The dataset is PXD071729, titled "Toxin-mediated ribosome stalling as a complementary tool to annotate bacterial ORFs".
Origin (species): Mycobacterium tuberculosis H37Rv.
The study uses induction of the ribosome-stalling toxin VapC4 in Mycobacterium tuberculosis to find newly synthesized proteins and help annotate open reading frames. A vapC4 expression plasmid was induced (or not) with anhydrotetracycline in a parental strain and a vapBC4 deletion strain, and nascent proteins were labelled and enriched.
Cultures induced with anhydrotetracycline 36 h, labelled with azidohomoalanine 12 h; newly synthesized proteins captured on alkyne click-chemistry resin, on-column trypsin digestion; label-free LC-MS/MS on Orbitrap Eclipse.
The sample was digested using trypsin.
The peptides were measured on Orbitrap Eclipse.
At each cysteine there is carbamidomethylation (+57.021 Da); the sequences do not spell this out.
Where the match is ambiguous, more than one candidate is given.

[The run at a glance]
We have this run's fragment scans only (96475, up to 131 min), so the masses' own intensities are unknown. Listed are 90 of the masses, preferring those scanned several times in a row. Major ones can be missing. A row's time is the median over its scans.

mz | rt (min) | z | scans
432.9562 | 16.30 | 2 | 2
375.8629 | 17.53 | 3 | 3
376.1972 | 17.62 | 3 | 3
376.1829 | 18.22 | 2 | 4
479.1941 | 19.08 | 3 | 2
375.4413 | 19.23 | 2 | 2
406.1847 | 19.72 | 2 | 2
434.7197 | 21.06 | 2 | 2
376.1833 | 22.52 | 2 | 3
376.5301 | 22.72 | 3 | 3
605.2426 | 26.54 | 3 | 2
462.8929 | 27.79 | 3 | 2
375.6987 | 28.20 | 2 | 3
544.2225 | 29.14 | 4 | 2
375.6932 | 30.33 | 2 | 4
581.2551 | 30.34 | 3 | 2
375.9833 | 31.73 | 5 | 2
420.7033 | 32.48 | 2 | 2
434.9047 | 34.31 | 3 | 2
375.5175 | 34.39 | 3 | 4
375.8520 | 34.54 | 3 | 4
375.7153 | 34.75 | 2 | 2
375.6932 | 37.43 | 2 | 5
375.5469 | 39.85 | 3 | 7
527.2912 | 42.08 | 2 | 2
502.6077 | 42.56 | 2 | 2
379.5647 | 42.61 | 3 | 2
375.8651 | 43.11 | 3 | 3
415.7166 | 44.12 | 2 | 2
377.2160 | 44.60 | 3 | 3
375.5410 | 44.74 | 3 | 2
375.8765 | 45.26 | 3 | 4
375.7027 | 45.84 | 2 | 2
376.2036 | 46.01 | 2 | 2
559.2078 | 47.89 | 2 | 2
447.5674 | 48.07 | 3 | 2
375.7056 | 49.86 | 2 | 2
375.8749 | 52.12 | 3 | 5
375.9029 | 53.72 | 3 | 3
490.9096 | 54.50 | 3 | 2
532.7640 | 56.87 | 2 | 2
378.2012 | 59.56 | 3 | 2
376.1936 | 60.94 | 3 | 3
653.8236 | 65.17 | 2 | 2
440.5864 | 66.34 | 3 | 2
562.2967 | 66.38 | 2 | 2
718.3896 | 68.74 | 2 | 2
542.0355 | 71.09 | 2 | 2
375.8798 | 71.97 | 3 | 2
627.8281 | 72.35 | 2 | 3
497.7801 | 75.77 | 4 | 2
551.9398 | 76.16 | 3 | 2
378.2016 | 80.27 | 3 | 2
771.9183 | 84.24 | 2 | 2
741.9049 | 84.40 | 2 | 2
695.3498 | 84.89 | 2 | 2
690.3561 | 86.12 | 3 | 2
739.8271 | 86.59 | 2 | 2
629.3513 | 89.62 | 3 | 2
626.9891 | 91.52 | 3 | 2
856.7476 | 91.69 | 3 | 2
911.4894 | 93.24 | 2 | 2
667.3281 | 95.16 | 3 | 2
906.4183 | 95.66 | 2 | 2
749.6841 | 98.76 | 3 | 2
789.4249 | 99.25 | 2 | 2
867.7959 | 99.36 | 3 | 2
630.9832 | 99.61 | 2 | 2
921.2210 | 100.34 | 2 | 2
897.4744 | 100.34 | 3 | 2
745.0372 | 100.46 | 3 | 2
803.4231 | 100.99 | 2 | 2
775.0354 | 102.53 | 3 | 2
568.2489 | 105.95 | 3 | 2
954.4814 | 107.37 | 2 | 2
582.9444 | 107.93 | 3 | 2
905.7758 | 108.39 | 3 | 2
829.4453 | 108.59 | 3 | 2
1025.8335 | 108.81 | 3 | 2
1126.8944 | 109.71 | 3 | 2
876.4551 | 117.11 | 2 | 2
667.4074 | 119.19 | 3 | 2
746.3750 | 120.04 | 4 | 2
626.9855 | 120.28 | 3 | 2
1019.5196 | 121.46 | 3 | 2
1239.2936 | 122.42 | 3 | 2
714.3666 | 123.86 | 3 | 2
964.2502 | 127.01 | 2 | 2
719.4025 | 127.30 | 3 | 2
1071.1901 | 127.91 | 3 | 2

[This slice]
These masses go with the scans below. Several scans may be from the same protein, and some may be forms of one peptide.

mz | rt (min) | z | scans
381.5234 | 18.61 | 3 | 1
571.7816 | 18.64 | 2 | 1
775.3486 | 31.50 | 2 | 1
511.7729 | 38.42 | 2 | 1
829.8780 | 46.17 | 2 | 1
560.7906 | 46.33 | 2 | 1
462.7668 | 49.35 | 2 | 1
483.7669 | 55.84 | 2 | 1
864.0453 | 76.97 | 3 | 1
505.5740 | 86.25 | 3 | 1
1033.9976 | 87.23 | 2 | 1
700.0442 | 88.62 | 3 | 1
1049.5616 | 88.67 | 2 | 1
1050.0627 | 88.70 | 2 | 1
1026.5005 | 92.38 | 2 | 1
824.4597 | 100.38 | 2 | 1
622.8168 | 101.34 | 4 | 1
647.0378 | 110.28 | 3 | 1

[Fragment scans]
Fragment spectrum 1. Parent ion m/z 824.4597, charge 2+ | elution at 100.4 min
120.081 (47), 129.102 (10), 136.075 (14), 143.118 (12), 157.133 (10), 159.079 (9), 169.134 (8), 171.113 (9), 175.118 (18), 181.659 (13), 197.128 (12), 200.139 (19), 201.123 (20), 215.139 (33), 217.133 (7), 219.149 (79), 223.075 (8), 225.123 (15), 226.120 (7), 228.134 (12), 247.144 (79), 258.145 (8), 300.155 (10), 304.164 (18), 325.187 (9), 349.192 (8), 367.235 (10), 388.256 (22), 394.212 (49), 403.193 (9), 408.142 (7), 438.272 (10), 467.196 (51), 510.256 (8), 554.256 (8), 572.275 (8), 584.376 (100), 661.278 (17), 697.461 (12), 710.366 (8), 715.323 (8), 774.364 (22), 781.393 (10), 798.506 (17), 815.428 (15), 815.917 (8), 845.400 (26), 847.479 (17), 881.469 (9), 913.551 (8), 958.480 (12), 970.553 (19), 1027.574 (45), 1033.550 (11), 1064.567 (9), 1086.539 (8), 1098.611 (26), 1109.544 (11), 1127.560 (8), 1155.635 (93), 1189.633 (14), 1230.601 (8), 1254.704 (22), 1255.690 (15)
Possible peptides:
- FVFVGAGGDTLPVLQK | 99%
Annotated peaks: y3 = 388.256, y5 = 584.376, y6 = 697.461, y7 = 798.506, y9 = 970.553, y10 = 1027.574, y11 = 1098.611, y12 = 1155.635, y13 = 1254.704, b2 = 247.144, b3 = 394.212, y1-H2O = 129.102, y2-NH3 = 258.145, a2 = 219.149, int PV-CO = 169.134, int PV = 197.128, int TL = 215.139, int VGA = 228.134, int FVG = 304.164, int PVLQ = 438.272, F immonium = 120.081

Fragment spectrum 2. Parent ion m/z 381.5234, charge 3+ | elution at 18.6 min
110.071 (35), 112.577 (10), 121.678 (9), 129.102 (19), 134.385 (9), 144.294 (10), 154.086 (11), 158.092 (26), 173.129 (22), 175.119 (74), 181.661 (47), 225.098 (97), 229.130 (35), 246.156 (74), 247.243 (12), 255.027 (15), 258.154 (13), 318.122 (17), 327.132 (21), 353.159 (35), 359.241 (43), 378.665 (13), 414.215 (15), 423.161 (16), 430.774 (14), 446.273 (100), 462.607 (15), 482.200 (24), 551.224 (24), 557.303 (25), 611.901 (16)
Possible peptides:
- SHQESQSIAR | 99%
Annotated peaks: y1 = 175.119, y2 = 246.156, y3 = 359.241, y4 = 446.273, b2 = 225.098, b3 = 353.159, b4 = 482.200, y1-NH3 = 158.092, y2-NH3 = 229.130, y5-NH3 = 557.303, b5-H2O = 551.224, H immonium = 110.071

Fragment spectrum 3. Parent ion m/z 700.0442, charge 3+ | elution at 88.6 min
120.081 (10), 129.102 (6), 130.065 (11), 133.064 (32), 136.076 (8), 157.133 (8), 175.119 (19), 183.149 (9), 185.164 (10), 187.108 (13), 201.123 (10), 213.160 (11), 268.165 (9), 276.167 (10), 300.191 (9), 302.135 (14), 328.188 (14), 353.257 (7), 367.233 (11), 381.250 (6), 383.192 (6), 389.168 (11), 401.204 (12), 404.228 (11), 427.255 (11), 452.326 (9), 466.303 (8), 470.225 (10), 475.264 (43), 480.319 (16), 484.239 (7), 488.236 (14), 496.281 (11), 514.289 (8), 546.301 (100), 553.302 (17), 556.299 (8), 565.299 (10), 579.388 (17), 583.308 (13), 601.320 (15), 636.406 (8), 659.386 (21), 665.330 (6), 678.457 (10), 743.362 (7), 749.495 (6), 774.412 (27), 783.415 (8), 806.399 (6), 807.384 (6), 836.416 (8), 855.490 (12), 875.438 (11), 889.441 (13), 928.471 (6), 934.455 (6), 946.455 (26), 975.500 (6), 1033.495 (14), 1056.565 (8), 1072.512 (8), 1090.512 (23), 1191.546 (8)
Possible peptides:
- IGPLVVVAGTTGSGDDIAAQTR | 99%
Annotated peaks: y1 = 175.119, y2 = 276.167, y3 = 404.228, y4 = 475.264, y5 = 546.301, y6 = 659.386, y7 = 774.412, y8 = 889.441, y9 = 946.455, y10 = 1033.495, y11 = 1090.512, b3 = 268.165, b4 = 381.250, b5 = 480.319, b6 = 579.388, b7 = 678.457, b8 = 749.495, y11-H2O = 1072.512, a4 = 353.257, a5 = 452.326, int LV-CO = 185.164, int LV = 213.160, int GPLV = 367.233

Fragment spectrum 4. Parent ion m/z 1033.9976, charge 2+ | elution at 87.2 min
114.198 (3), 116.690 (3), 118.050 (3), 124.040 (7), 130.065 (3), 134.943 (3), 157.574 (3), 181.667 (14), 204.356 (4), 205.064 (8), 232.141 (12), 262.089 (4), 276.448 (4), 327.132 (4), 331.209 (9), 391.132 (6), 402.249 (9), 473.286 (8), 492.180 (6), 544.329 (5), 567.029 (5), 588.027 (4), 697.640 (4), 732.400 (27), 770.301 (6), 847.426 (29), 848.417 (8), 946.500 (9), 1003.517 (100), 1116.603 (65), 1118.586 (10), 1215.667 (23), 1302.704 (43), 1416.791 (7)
Possible peptides:
- GM(+15.99)ADTCLSVIGVDSTAAAVGR | 99%
Annotated peaks: y2 = 232.141, y3 = 331.209, y4 = 402.249, y5 = 473.286, y6 = 544.329, y8 = 732.400, y9 = 847.426, y10 = 946.500, y11 = 1003.517, y12 = 1116.603, y13 = 1215.667, y14 = 1302.704, b2 = 205.064, b4 = 391.132, b5 = 492.180, b4-CH4SO = 327.132

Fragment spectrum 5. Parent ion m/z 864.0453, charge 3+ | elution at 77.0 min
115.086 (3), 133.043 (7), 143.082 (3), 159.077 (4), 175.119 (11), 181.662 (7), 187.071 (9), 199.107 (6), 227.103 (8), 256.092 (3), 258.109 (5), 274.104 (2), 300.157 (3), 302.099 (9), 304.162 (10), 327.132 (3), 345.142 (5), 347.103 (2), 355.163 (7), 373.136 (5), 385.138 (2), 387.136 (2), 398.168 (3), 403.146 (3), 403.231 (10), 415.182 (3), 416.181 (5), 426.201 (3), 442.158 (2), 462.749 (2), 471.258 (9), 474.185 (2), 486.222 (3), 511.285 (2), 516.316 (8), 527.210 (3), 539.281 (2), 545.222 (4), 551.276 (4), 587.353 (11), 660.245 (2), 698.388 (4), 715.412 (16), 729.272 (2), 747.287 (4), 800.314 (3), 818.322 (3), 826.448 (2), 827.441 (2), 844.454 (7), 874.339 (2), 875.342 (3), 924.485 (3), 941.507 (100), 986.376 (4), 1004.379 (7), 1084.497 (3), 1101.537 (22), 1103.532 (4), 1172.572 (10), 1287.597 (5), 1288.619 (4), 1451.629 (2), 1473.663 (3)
Possible peptides:
- AADSAESDAGELGEDACPEQALVER | 99%
Annotated peaks: y1 = 175.119, y2 = 304.162, y3 = 403.231, y4 = 516.316, y5 = 587.353, y6 = 715.412, y7 = 844.454, y8 = 941.507, y8++ = 471.258, y9 = 1101.537, y9++ = 551.276, y10 = 1172.572, y11 = 1287.597, y13 = 1473.663, b2 = 143.082, b3 = 258.109, b4 = 345.142, b5 = 416.181, b6 = 545.222, b8 = 747.287, b9 = 818.322, b10 = 875.342, b11 = 1004.379, y6-NH3 = 698.388, y7-H2O = 826.448, y8-NH3 = 924.485, y8-NH3++ = 462.749, b4-H2O = 327.132, b5-H2O = 398.168, b6-H2O = 527.210, b8-H2O = 729.272, b9-H2O = 800.314, b11-H2O = 986.376, a2 = 115.086, int SA = 159.077, int AD = 187.071, int PE-CO = 199.107, int PE = 227.103, int ADS-H2O = 256.092, int ADS = 274.104, int GEL = 300.157, int GED = 302.099, int DAC = 347.103, int PEQ = 355.163, int DAGE = 373.136, int CPE = 387.136, int DSAE = 403.146, int LGED = 415.182, int PEQA = 426.201, int PEQAL = 539.281, C(cam) immonium = 133.043

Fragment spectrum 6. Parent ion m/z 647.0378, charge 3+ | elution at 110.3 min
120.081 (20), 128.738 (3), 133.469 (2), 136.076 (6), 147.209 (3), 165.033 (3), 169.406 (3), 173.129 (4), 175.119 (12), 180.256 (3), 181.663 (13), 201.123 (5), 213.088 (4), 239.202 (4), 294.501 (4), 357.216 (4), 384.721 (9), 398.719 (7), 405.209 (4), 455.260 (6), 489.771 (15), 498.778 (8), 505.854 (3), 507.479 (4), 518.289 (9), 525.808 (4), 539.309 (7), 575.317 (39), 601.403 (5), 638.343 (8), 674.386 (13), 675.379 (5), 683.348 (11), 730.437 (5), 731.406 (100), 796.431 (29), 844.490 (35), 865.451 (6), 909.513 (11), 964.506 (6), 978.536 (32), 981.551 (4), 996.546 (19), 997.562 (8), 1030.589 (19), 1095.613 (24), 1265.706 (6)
Possible peptides:
- SIRPDNLLSVLGVGLTER | 99%
Annotated peaks: y1 = 175.119, y3 = 405.209, y4 = 518.289, y5 = 575.317, y6 = 674.386, y7 = 731.406, y8 = 844.490, y10 = 1030.589, b2 = 201.123, b6 = 683.348, b7 = 796.431, b7++ = 398.719, b8 = 909.513, b8++ = 455.260, b9 = 996.546, b9++ = 498.778, b10 = 1095.613, b9-H2O = 978.536, b9-H2O++ = 489.771, b10-H2O++ = 539.309, a2 = 173.129, int PD = 213.088, int SVLG = 357.216

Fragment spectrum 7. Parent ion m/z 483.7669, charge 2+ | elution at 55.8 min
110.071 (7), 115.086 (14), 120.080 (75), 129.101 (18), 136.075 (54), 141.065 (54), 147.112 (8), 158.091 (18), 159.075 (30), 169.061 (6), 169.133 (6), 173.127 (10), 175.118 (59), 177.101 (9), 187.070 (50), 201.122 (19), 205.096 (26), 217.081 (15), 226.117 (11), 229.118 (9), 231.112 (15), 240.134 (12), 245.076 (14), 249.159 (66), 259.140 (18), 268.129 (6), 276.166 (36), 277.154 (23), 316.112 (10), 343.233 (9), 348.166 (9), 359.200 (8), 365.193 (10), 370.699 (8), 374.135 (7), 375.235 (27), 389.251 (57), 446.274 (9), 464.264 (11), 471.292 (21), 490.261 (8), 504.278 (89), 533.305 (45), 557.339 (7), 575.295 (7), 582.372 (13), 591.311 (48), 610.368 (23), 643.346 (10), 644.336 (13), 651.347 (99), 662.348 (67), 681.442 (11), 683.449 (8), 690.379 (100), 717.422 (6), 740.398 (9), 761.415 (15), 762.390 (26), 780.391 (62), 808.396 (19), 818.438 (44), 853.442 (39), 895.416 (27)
Possible peptides:
- IYVTDISR | 99%
Annotated peaks: y1 = 175.118, y3 = 375.235, y4 = 490.261, y5 = 591.311, y6 = 690.379, y7 = 853.442, b2 = 277.154, y1-NH3 = 158.091, b2-H2O = 259.140, a2 = 249.159, Y immonium = 136.075
Looks chimeric with: ADEFDITR, 2+, precursor 483.73. Ions: b2 = 187.070, y2 = 276.166, b3 = 316.112, y3 = 389.251, y4 = 504.278, y5 = 651.347, y6 = 780.391, y7 = 895.416

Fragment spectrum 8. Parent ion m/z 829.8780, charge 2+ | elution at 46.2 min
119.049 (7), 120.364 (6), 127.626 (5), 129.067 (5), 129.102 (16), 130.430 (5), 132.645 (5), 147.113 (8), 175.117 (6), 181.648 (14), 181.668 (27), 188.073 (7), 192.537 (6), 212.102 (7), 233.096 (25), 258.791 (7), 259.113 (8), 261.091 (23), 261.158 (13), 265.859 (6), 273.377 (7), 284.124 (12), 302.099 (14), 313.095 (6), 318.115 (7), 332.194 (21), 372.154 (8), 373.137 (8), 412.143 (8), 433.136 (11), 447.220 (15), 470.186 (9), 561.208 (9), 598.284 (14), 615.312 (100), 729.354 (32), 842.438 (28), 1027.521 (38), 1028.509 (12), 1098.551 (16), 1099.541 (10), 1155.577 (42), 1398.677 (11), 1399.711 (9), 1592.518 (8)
Possible peptides:
- MEGDAGAGQLNPADANK | 99%
Annotated peaks: y1 = 147.113, y2 = 261.158, y3 = 332.194, y4 = 447.220, y6 = 615.312, y7 = 729.354, y8 = 842.438, y10 = 1027.521, y11 = 1098.551, y12 = 1155.577, y15 = 1398.677, b2 = 261.091, b3 = 318.115, b4 = 433.136, y1-H2O = 129.102, y6-NH3 = 598.284, a2 = 233.096, int AG = 129.067, int NP = 212.102, int PAD = 284.124, int EGD = 302.099, int ADAN = 372.154, int EGDA = 373.137

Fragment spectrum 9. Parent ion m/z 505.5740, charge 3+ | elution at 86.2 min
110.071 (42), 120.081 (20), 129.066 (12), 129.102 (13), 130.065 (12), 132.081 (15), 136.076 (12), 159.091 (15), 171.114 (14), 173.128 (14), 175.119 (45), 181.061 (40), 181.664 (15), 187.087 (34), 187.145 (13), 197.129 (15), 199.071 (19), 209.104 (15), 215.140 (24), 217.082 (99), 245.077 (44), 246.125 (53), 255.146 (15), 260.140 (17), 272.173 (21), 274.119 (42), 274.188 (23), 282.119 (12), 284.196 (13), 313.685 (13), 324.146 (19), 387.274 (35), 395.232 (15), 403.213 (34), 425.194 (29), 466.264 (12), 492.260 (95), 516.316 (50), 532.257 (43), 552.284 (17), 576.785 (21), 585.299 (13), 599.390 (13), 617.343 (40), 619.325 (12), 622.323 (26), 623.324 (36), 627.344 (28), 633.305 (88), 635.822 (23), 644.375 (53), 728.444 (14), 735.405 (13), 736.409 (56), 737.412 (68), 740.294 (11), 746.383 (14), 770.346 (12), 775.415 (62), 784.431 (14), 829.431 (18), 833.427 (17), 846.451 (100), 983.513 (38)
Possible peptides:
- DETWHAMQELVR | 99%
Annotated peaks: y1 = 175.119, y2 = 274.188, y3 = 387.274, y4 = 516.316, y5 = 644.375, y6 = 775.415, y7 = 846.451, y8 = 983.513, y8++ = 492.260, y9++ = 585.299, y10++ = 635.822, b2 = 245.077, b6 = 740.294, y5-NH3 = 627.344, y5-H2O++ = 313.685, y7-NH3 = 829.431, y9-NH3++ = 576.785, a2 = 217.082, int HA = 209.104, int WH = 324.146, int TWH = 425.194, H immonium = 110.071, W immonium = 159.091

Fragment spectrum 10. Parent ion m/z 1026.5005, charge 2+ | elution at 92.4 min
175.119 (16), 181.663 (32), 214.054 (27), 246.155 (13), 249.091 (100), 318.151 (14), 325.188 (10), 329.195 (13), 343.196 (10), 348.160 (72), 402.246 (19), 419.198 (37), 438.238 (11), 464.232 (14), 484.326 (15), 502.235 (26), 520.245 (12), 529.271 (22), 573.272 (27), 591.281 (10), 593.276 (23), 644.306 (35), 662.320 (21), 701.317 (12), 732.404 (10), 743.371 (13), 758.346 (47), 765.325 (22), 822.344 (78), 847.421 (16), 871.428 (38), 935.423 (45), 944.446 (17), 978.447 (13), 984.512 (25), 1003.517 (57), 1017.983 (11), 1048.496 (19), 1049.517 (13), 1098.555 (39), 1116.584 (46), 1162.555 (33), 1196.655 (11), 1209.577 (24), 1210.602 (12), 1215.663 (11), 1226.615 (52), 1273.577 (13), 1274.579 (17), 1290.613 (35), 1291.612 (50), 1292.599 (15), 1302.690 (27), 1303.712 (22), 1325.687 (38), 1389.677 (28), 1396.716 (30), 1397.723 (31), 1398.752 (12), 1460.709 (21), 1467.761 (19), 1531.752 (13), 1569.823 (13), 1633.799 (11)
Possible peptides:
- GMADTCLSVIGVDSTAAAVGR as its M+1 isotope | 90%
Annotated peaks: y1 = 175.119, y4 = 402.246, y8 = 732.404, y9 = 847.421, y11 = 1003.517, y12 = 1116.584, y13 = 1215.663, y14 = 1302.690, b10 = 1048.496, y15-NH3 = 1398.752

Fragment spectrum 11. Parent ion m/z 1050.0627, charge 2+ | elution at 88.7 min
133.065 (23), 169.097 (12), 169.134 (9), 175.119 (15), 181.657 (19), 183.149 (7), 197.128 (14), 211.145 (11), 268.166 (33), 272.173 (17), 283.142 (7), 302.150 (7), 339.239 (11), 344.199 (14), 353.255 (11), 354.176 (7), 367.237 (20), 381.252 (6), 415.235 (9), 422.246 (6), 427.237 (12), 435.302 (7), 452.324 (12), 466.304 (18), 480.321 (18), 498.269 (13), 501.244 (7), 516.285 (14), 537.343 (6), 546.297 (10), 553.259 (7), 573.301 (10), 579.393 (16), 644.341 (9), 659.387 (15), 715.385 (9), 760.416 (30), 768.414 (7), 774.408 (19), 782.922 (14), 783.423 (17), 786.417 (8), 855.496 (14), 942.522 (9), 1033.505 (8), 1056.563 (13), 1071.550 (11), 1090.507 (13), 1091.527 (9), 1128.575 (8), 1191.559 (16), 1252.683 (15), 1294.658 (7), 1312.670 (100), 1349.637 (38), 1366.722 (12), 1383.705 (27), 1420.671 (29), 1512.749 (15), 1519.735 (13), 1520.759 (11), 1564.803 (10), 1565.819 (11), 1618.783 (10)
Possible peptides:
- IGPLVVVAGTTGSGDDIAAQTR as its M+1 isotope | 99%
Annotated peaks: y1 = 175.119, y5 = 546.297, y6 = 659.387, y7 = 774.408, y10 = 1033.505, y11 = 1090.507, y12 = 1191.559, y14 = 1349.637, y15 = 1420.671, y16 = 1519.735, y17 = 1618.783, b3 = 268.166, b4 = 381.252, b5 = 480.321, b6 = 579.393, a4 = 353.255, a5 = 452.324, int GPLV = 367.237

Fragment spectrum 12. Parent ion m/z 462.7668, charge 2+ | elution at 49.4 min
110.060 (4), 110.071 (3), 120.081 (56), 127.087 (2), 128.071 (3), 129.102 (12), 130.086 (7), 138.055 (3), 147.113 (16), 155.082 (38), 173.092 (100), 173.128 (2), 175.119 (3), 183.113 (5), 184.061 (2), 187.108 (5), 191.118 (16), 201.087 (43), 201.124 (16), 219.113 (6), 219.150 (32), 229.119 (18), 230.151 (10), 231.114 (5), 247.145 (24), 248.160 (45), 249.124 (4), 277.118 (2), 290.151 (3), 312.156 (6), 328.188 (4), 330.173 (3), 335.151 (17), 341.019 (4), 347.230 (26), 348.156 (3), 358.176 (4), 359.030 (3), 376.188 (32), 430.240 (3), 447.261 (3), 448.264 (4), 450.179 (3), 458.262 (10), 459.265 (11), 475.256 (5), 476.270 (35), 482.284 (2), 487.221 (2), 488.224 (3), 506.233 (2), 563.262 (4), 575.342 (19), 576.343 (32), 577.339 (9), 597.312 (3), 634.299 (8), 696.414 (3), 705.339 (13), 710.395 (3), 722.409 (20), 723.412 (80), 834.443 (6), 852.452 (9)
Possible peptides:
- DLATHLVR | 35%
- other | 65%
Annotated peaks: y1 = 175.119, y6 = 696.414, b2 = 229.119, a2 = 201.124, H immonium = 110.071

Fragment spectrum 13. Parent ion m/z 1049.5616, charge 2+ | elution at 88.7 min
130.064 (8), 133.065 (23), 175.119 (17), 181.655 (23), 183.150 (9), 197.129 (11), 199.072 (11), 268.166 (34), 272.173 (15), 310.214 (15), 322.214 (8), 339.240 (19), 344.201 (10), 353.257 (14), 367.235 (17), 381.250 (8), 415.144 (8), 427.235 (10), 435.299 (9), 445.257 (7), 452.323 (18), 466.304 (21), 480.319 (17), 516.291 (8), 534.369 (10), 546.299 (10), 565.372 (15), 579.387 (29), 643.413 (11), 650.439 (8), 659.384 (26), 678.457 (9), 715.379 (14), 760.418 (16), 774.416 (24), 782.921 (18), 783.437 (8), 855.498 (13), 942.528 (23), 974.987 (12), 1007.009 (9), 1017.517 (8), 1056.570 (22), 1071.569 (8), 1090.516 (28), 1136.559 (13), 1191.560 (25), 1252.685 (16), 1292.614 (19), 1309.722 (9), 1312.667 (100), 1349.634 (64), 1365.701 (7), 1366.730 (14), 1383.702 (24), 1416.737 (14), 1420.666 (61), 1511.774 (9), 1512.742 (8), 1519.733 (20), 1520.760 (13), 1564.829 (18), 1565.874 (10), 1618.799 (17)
The same neutral mass as scan 3, in a different charge state and at about the same time. Shared peaks include scan 3's b5, b6, b7, y1, y5, y6, y7 and y11.
Possible peptides:
- IGPLVVVAGTTGSGDDIAAQTR | 99%
Annotated peaks: y1 = 175.119, y5 = 546.299, y6 = 659.384, y7 = 774.416, y11 = 1090.516, y12 = 1191.560, y13 = 1292.614, y14 = 1349.634, y15 = 1420.666, y16 = 1519.733, y17 = 1618.799, b3 = 268.166, b4 = 381.250, b5 = 480.319, b6 = 579.387, b7 = 678.457, a4 = 353.257, a5 = 452.323, int PLV = 310.214, int GPLV = 367.235
Looks chimeric with: APVFTAGAAPSGPVDCVVQVR, 2+, precursor 1049.54. Ions: b8 = 715.379, y6 = 760.418, y9 = 1071.569, y12 = 1312.667, y13 = 1383.702, y15 = 1511.774

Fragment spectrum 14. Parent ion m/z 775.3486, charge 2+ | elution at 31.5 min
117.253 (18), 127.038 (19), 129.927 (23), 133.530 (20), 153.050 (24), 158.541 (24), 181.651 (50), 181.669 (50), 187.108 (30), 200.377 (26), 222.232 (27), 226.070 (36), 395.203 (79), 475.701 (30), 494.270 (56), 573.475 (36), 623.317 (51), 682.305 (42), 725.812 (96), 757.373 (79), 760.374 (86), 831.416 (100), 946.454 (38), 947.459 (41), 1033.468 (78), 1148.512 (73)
Possible peptides:
- VSNTDSDAHEVGYR | 99%
Annotated peaks: y3 = 395.203, y4 = 494.270, y5 = 623.317, y6 = 760.374, y7 = 831.416, y8 = 946.454, y9 = 1033.468, y10 = 1148.512, y12++ = 682.305, y13++ = 725.812, b2 = 187.108, y8 13C = 947.459

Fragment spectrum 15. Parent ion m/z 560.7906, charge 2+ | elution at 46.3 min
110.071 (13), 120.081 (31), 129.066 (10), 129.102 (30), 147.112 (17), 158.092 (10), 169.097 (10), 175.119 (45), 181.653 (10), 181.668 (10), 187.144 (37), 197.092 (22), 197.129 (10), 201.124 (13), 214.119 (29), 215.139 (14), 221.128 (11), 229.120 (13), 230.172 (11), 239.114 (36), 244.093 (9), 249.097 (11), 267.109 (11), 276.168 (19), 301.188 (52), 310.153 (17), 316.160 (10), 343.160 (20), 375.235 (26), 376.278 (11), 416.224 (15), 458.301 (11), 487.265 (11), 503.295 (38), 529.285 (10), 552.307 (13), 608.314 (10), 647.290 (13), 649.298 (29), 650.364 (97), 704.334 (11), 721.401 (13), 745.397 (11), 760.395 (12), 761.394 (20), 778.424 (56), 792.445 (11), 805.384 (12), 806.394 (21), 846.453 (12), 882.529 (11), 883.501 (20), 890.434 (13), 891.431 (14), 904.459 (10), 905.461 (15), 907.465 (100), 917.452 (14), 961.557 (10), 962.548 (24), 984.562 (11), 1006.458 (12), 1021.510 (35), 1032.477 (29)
Possible peptides:
- VNEQFQVTR | 99%
Annotated peaks: y1 = 175.119, y2 = 276.168, y3 = 375.235, y4 = 503.295, y5 = 650.364, y6 = 778.424, y7 = 907.465, y8 = 1021.510, b2 = 214.119, b3 = 343.160, y1-NH3 = 158.092, y6-NH3 = 761.394, y7-NH3 = 890.434, b2-NH3 = 197.092, int VT = 201.124, int NE = 244.093, F immonium = 120.081, y7-NH3 13C = 891.431
Looks chimeric with: THAIGQIVPGK, 2+, precursor 560.83. Ions: y1 = 147.112, b2 = 239.114, y3 = 301.188, b3 = 310.153, b6 = 608.314, b7 = 721.401

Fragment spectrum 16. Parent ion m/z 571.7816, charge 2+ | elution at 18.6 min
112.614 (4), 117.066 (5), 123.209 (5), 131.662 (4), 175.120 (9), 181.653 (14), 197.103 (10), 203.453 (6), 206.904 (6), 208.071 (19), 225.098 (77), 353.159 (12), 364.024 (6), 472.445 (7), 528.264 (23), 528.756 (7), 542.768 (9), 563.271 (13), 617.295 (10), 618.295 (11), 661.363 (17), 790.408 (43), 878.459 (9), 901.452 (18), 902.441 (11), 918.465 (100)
Same neutral mass as scan 2, at another charge and at about the same time. Recurring here: that scan's b2, b3 and y1.
Possible peptides:
- SHQESQSIAR | 99%
Annotated peaks: y1 = 175.120, y6 = 661.363, y7 = 790.408, y8 = 918.465, y9++ = 528.264, b2 = 225.098, b3 = 353.159, a2 = 197.103, prec-NH3++ = 563.271

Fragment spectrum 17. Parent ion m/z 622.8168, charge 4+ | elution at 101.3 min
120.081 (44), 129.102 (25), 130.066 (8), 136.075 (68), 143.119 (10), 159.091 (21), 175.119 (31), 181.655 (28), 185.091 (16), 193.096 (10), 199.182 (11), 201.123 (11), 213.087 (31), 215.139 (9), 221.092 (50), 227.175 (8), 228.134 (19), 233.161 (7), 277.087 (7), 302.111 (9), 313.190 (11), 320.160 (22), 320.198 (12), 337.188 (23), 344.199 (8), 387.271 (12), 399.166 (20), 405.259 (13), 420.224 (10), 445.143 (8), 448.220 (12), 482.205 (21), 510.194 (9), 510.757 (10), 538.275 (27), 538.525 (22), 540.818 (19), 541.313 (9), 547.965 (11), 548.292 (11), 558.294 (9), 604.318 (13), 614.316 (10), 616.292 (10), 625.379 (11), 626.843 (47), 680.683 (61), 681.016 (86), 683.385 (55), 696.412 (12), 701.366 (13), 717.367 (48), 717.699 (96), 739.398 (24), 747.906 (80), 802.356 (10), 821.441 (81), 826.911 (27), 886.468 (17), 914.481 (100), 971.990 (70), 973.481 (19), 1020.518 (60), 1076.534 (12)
Possible peptides:
- YGVQPDWFELGDRDLATHLVR as its M+1 isotope | 99%
Annotated peaks: y1 = 175.119, y3 = 387.271, y5 = 625.379, y5++ = 313.190, y6 = 696.412, y7++ = 405.259, y9++ = 540.818, y11++ = 626.843, y12++ = 683.385, y13++ = 747.906, y14++ = 821.441, y14+++ = 547.965, y15++ = 914.481, y16++ = 971.990, y17++ = 1020.518, y17+++ = 680.683, b2 = 221.092, b3 = 320.160, b4 = 448.220, y13-NH3++ = 739.398, a2 = 193.096, a4 = 420.224, int PD-CO = 185.091, int PD = 213.087, int VQ = 228.134, int PDW = 399.166, F immonium = 120.081, Y immonium = 136.075, W immonium = 159.091, y17+++ 13C = 681.016

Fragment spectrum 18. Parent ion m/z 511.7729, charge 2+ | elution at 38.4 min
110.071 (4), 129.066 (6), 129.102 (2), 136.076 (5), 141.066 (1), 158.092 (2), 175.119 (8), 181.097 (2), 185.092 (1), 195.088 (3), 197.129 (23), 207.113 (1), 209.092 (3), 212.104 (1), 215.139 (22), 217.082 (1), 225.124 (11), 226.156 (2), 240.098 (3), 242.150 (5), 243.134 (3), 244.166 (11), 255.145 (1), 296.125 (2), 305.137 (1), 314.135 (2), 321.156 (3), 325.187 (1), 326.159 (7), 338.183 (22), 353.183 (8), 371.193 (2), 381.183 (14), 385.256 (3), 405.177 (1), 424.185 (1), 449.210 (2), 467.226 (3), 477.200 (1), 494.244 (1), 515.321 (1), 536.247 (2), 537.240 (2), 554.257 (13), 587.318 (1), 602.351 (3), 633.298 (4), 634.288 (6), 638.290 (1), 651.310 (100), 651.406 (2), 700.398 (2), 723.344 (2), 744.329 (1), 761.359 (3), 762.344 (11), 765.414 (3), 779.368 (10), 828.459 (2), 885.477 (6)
Possible peptides:
- HGQISDLPR | 90%
Annotated peaks: y1 = 175.119, y3 = 385.256, y5 = 587.318, y6 = 700.398, y7 = 828.459, y8 = 885.477, b2 = 195.088, b6 = 638.290, y1-NH3 = 158.092, y2-NH3 = 255.145, b3-H2O = 305.137, H immonium = 110.071

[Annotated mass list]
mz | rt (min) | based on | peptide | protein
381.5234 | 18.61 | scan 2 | SHQESQSIAR | Membrane protein (A0A0E8UHZ5)
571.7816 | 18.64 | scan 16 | SHQESQSIAR | Membrane protein (A0A0E8UHZ5)
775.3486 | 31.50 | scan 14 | VSNTDSDAHEVGYR | Membrane protein (A0A0E8UHZ5)
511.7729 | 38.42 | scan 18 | HGQISDLPR | mqo
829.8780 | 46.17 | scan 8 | MEGDAGAGQLNPADANK | Membrane protein (A0A0E8UHZ5)
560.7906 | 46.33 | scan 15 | VNEQFQVTR | mqo
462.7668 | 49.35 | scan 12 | DLATHLVR (only a guess) | fbiA, if the peptide is right
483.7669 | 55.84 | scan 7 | IYVTDISR | Conserved protein (I6YA21)
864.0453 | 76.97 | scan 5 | AADSAESDAGELGEDACPEQALVER | Membrane protein (A0A0E8UHZ5)
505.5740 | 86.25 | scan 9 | DETWHAMQELVR | fbiA
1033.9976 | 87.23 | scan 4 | GM(+15.99)ADTCLSVIGVDSTAAAVGR | fbiA
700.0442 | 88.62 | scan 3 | IGPLVVVAGTTGSGDDIAAQTR | Conserved protein (I6YA21)
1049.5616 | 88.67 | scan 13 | IGPLVVVAGTTGSGDDIAAQTR | Conserved protein (I6YA21)
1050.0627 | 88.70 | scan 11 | IGPLVVVAGTTGSGDDIAAQTR as its M+1 isotope | Conserved protein (I6YA21)
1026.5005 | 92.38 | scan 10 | GMADTCLSVIGVDSTAAAVGR as its M+1 isotope | fbiA
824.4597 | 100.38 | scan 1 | FVFVGAGGDTLPVLQK | mqo
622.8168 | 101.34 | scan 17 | YGVQPDWFELGDRDLATHLVR as its M+1 isotope | fbiA
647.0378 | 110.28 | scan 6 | SIRPDNLLSVLGVGLTER | mqo

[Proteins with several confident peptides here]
- Scans 1, 6, 15 and 18: 4 peptides of Probable malate:quinone oxidoreductase (mqo, P9WJP5). These scans cover residues 83-91, 237-252 and 328-354 of its 493 residues.
- Scans 2, 5, 8, 14 and 16: 4 peptides of Membrane protein (A4S10_00191, A0A0E8UHZ5). These scans cover residues 1-17, 44-68, 102-111 and 200-213 of its 235 residues.
- Scans 3, 7, 11 and 13: 2 peptides of Conserved protein (Rv2704, I6YA21). These scans cover residues 26-47 and 72-79 of its 142 residues.
- Scans 4, 9, 10 and 17: 3 peptides of Phosphoenolpyruvate transferase (fbiA, P9WP81). These scans cover residues 83-115 and 254-274 of its 331 residues. Scan 12 may belong here too.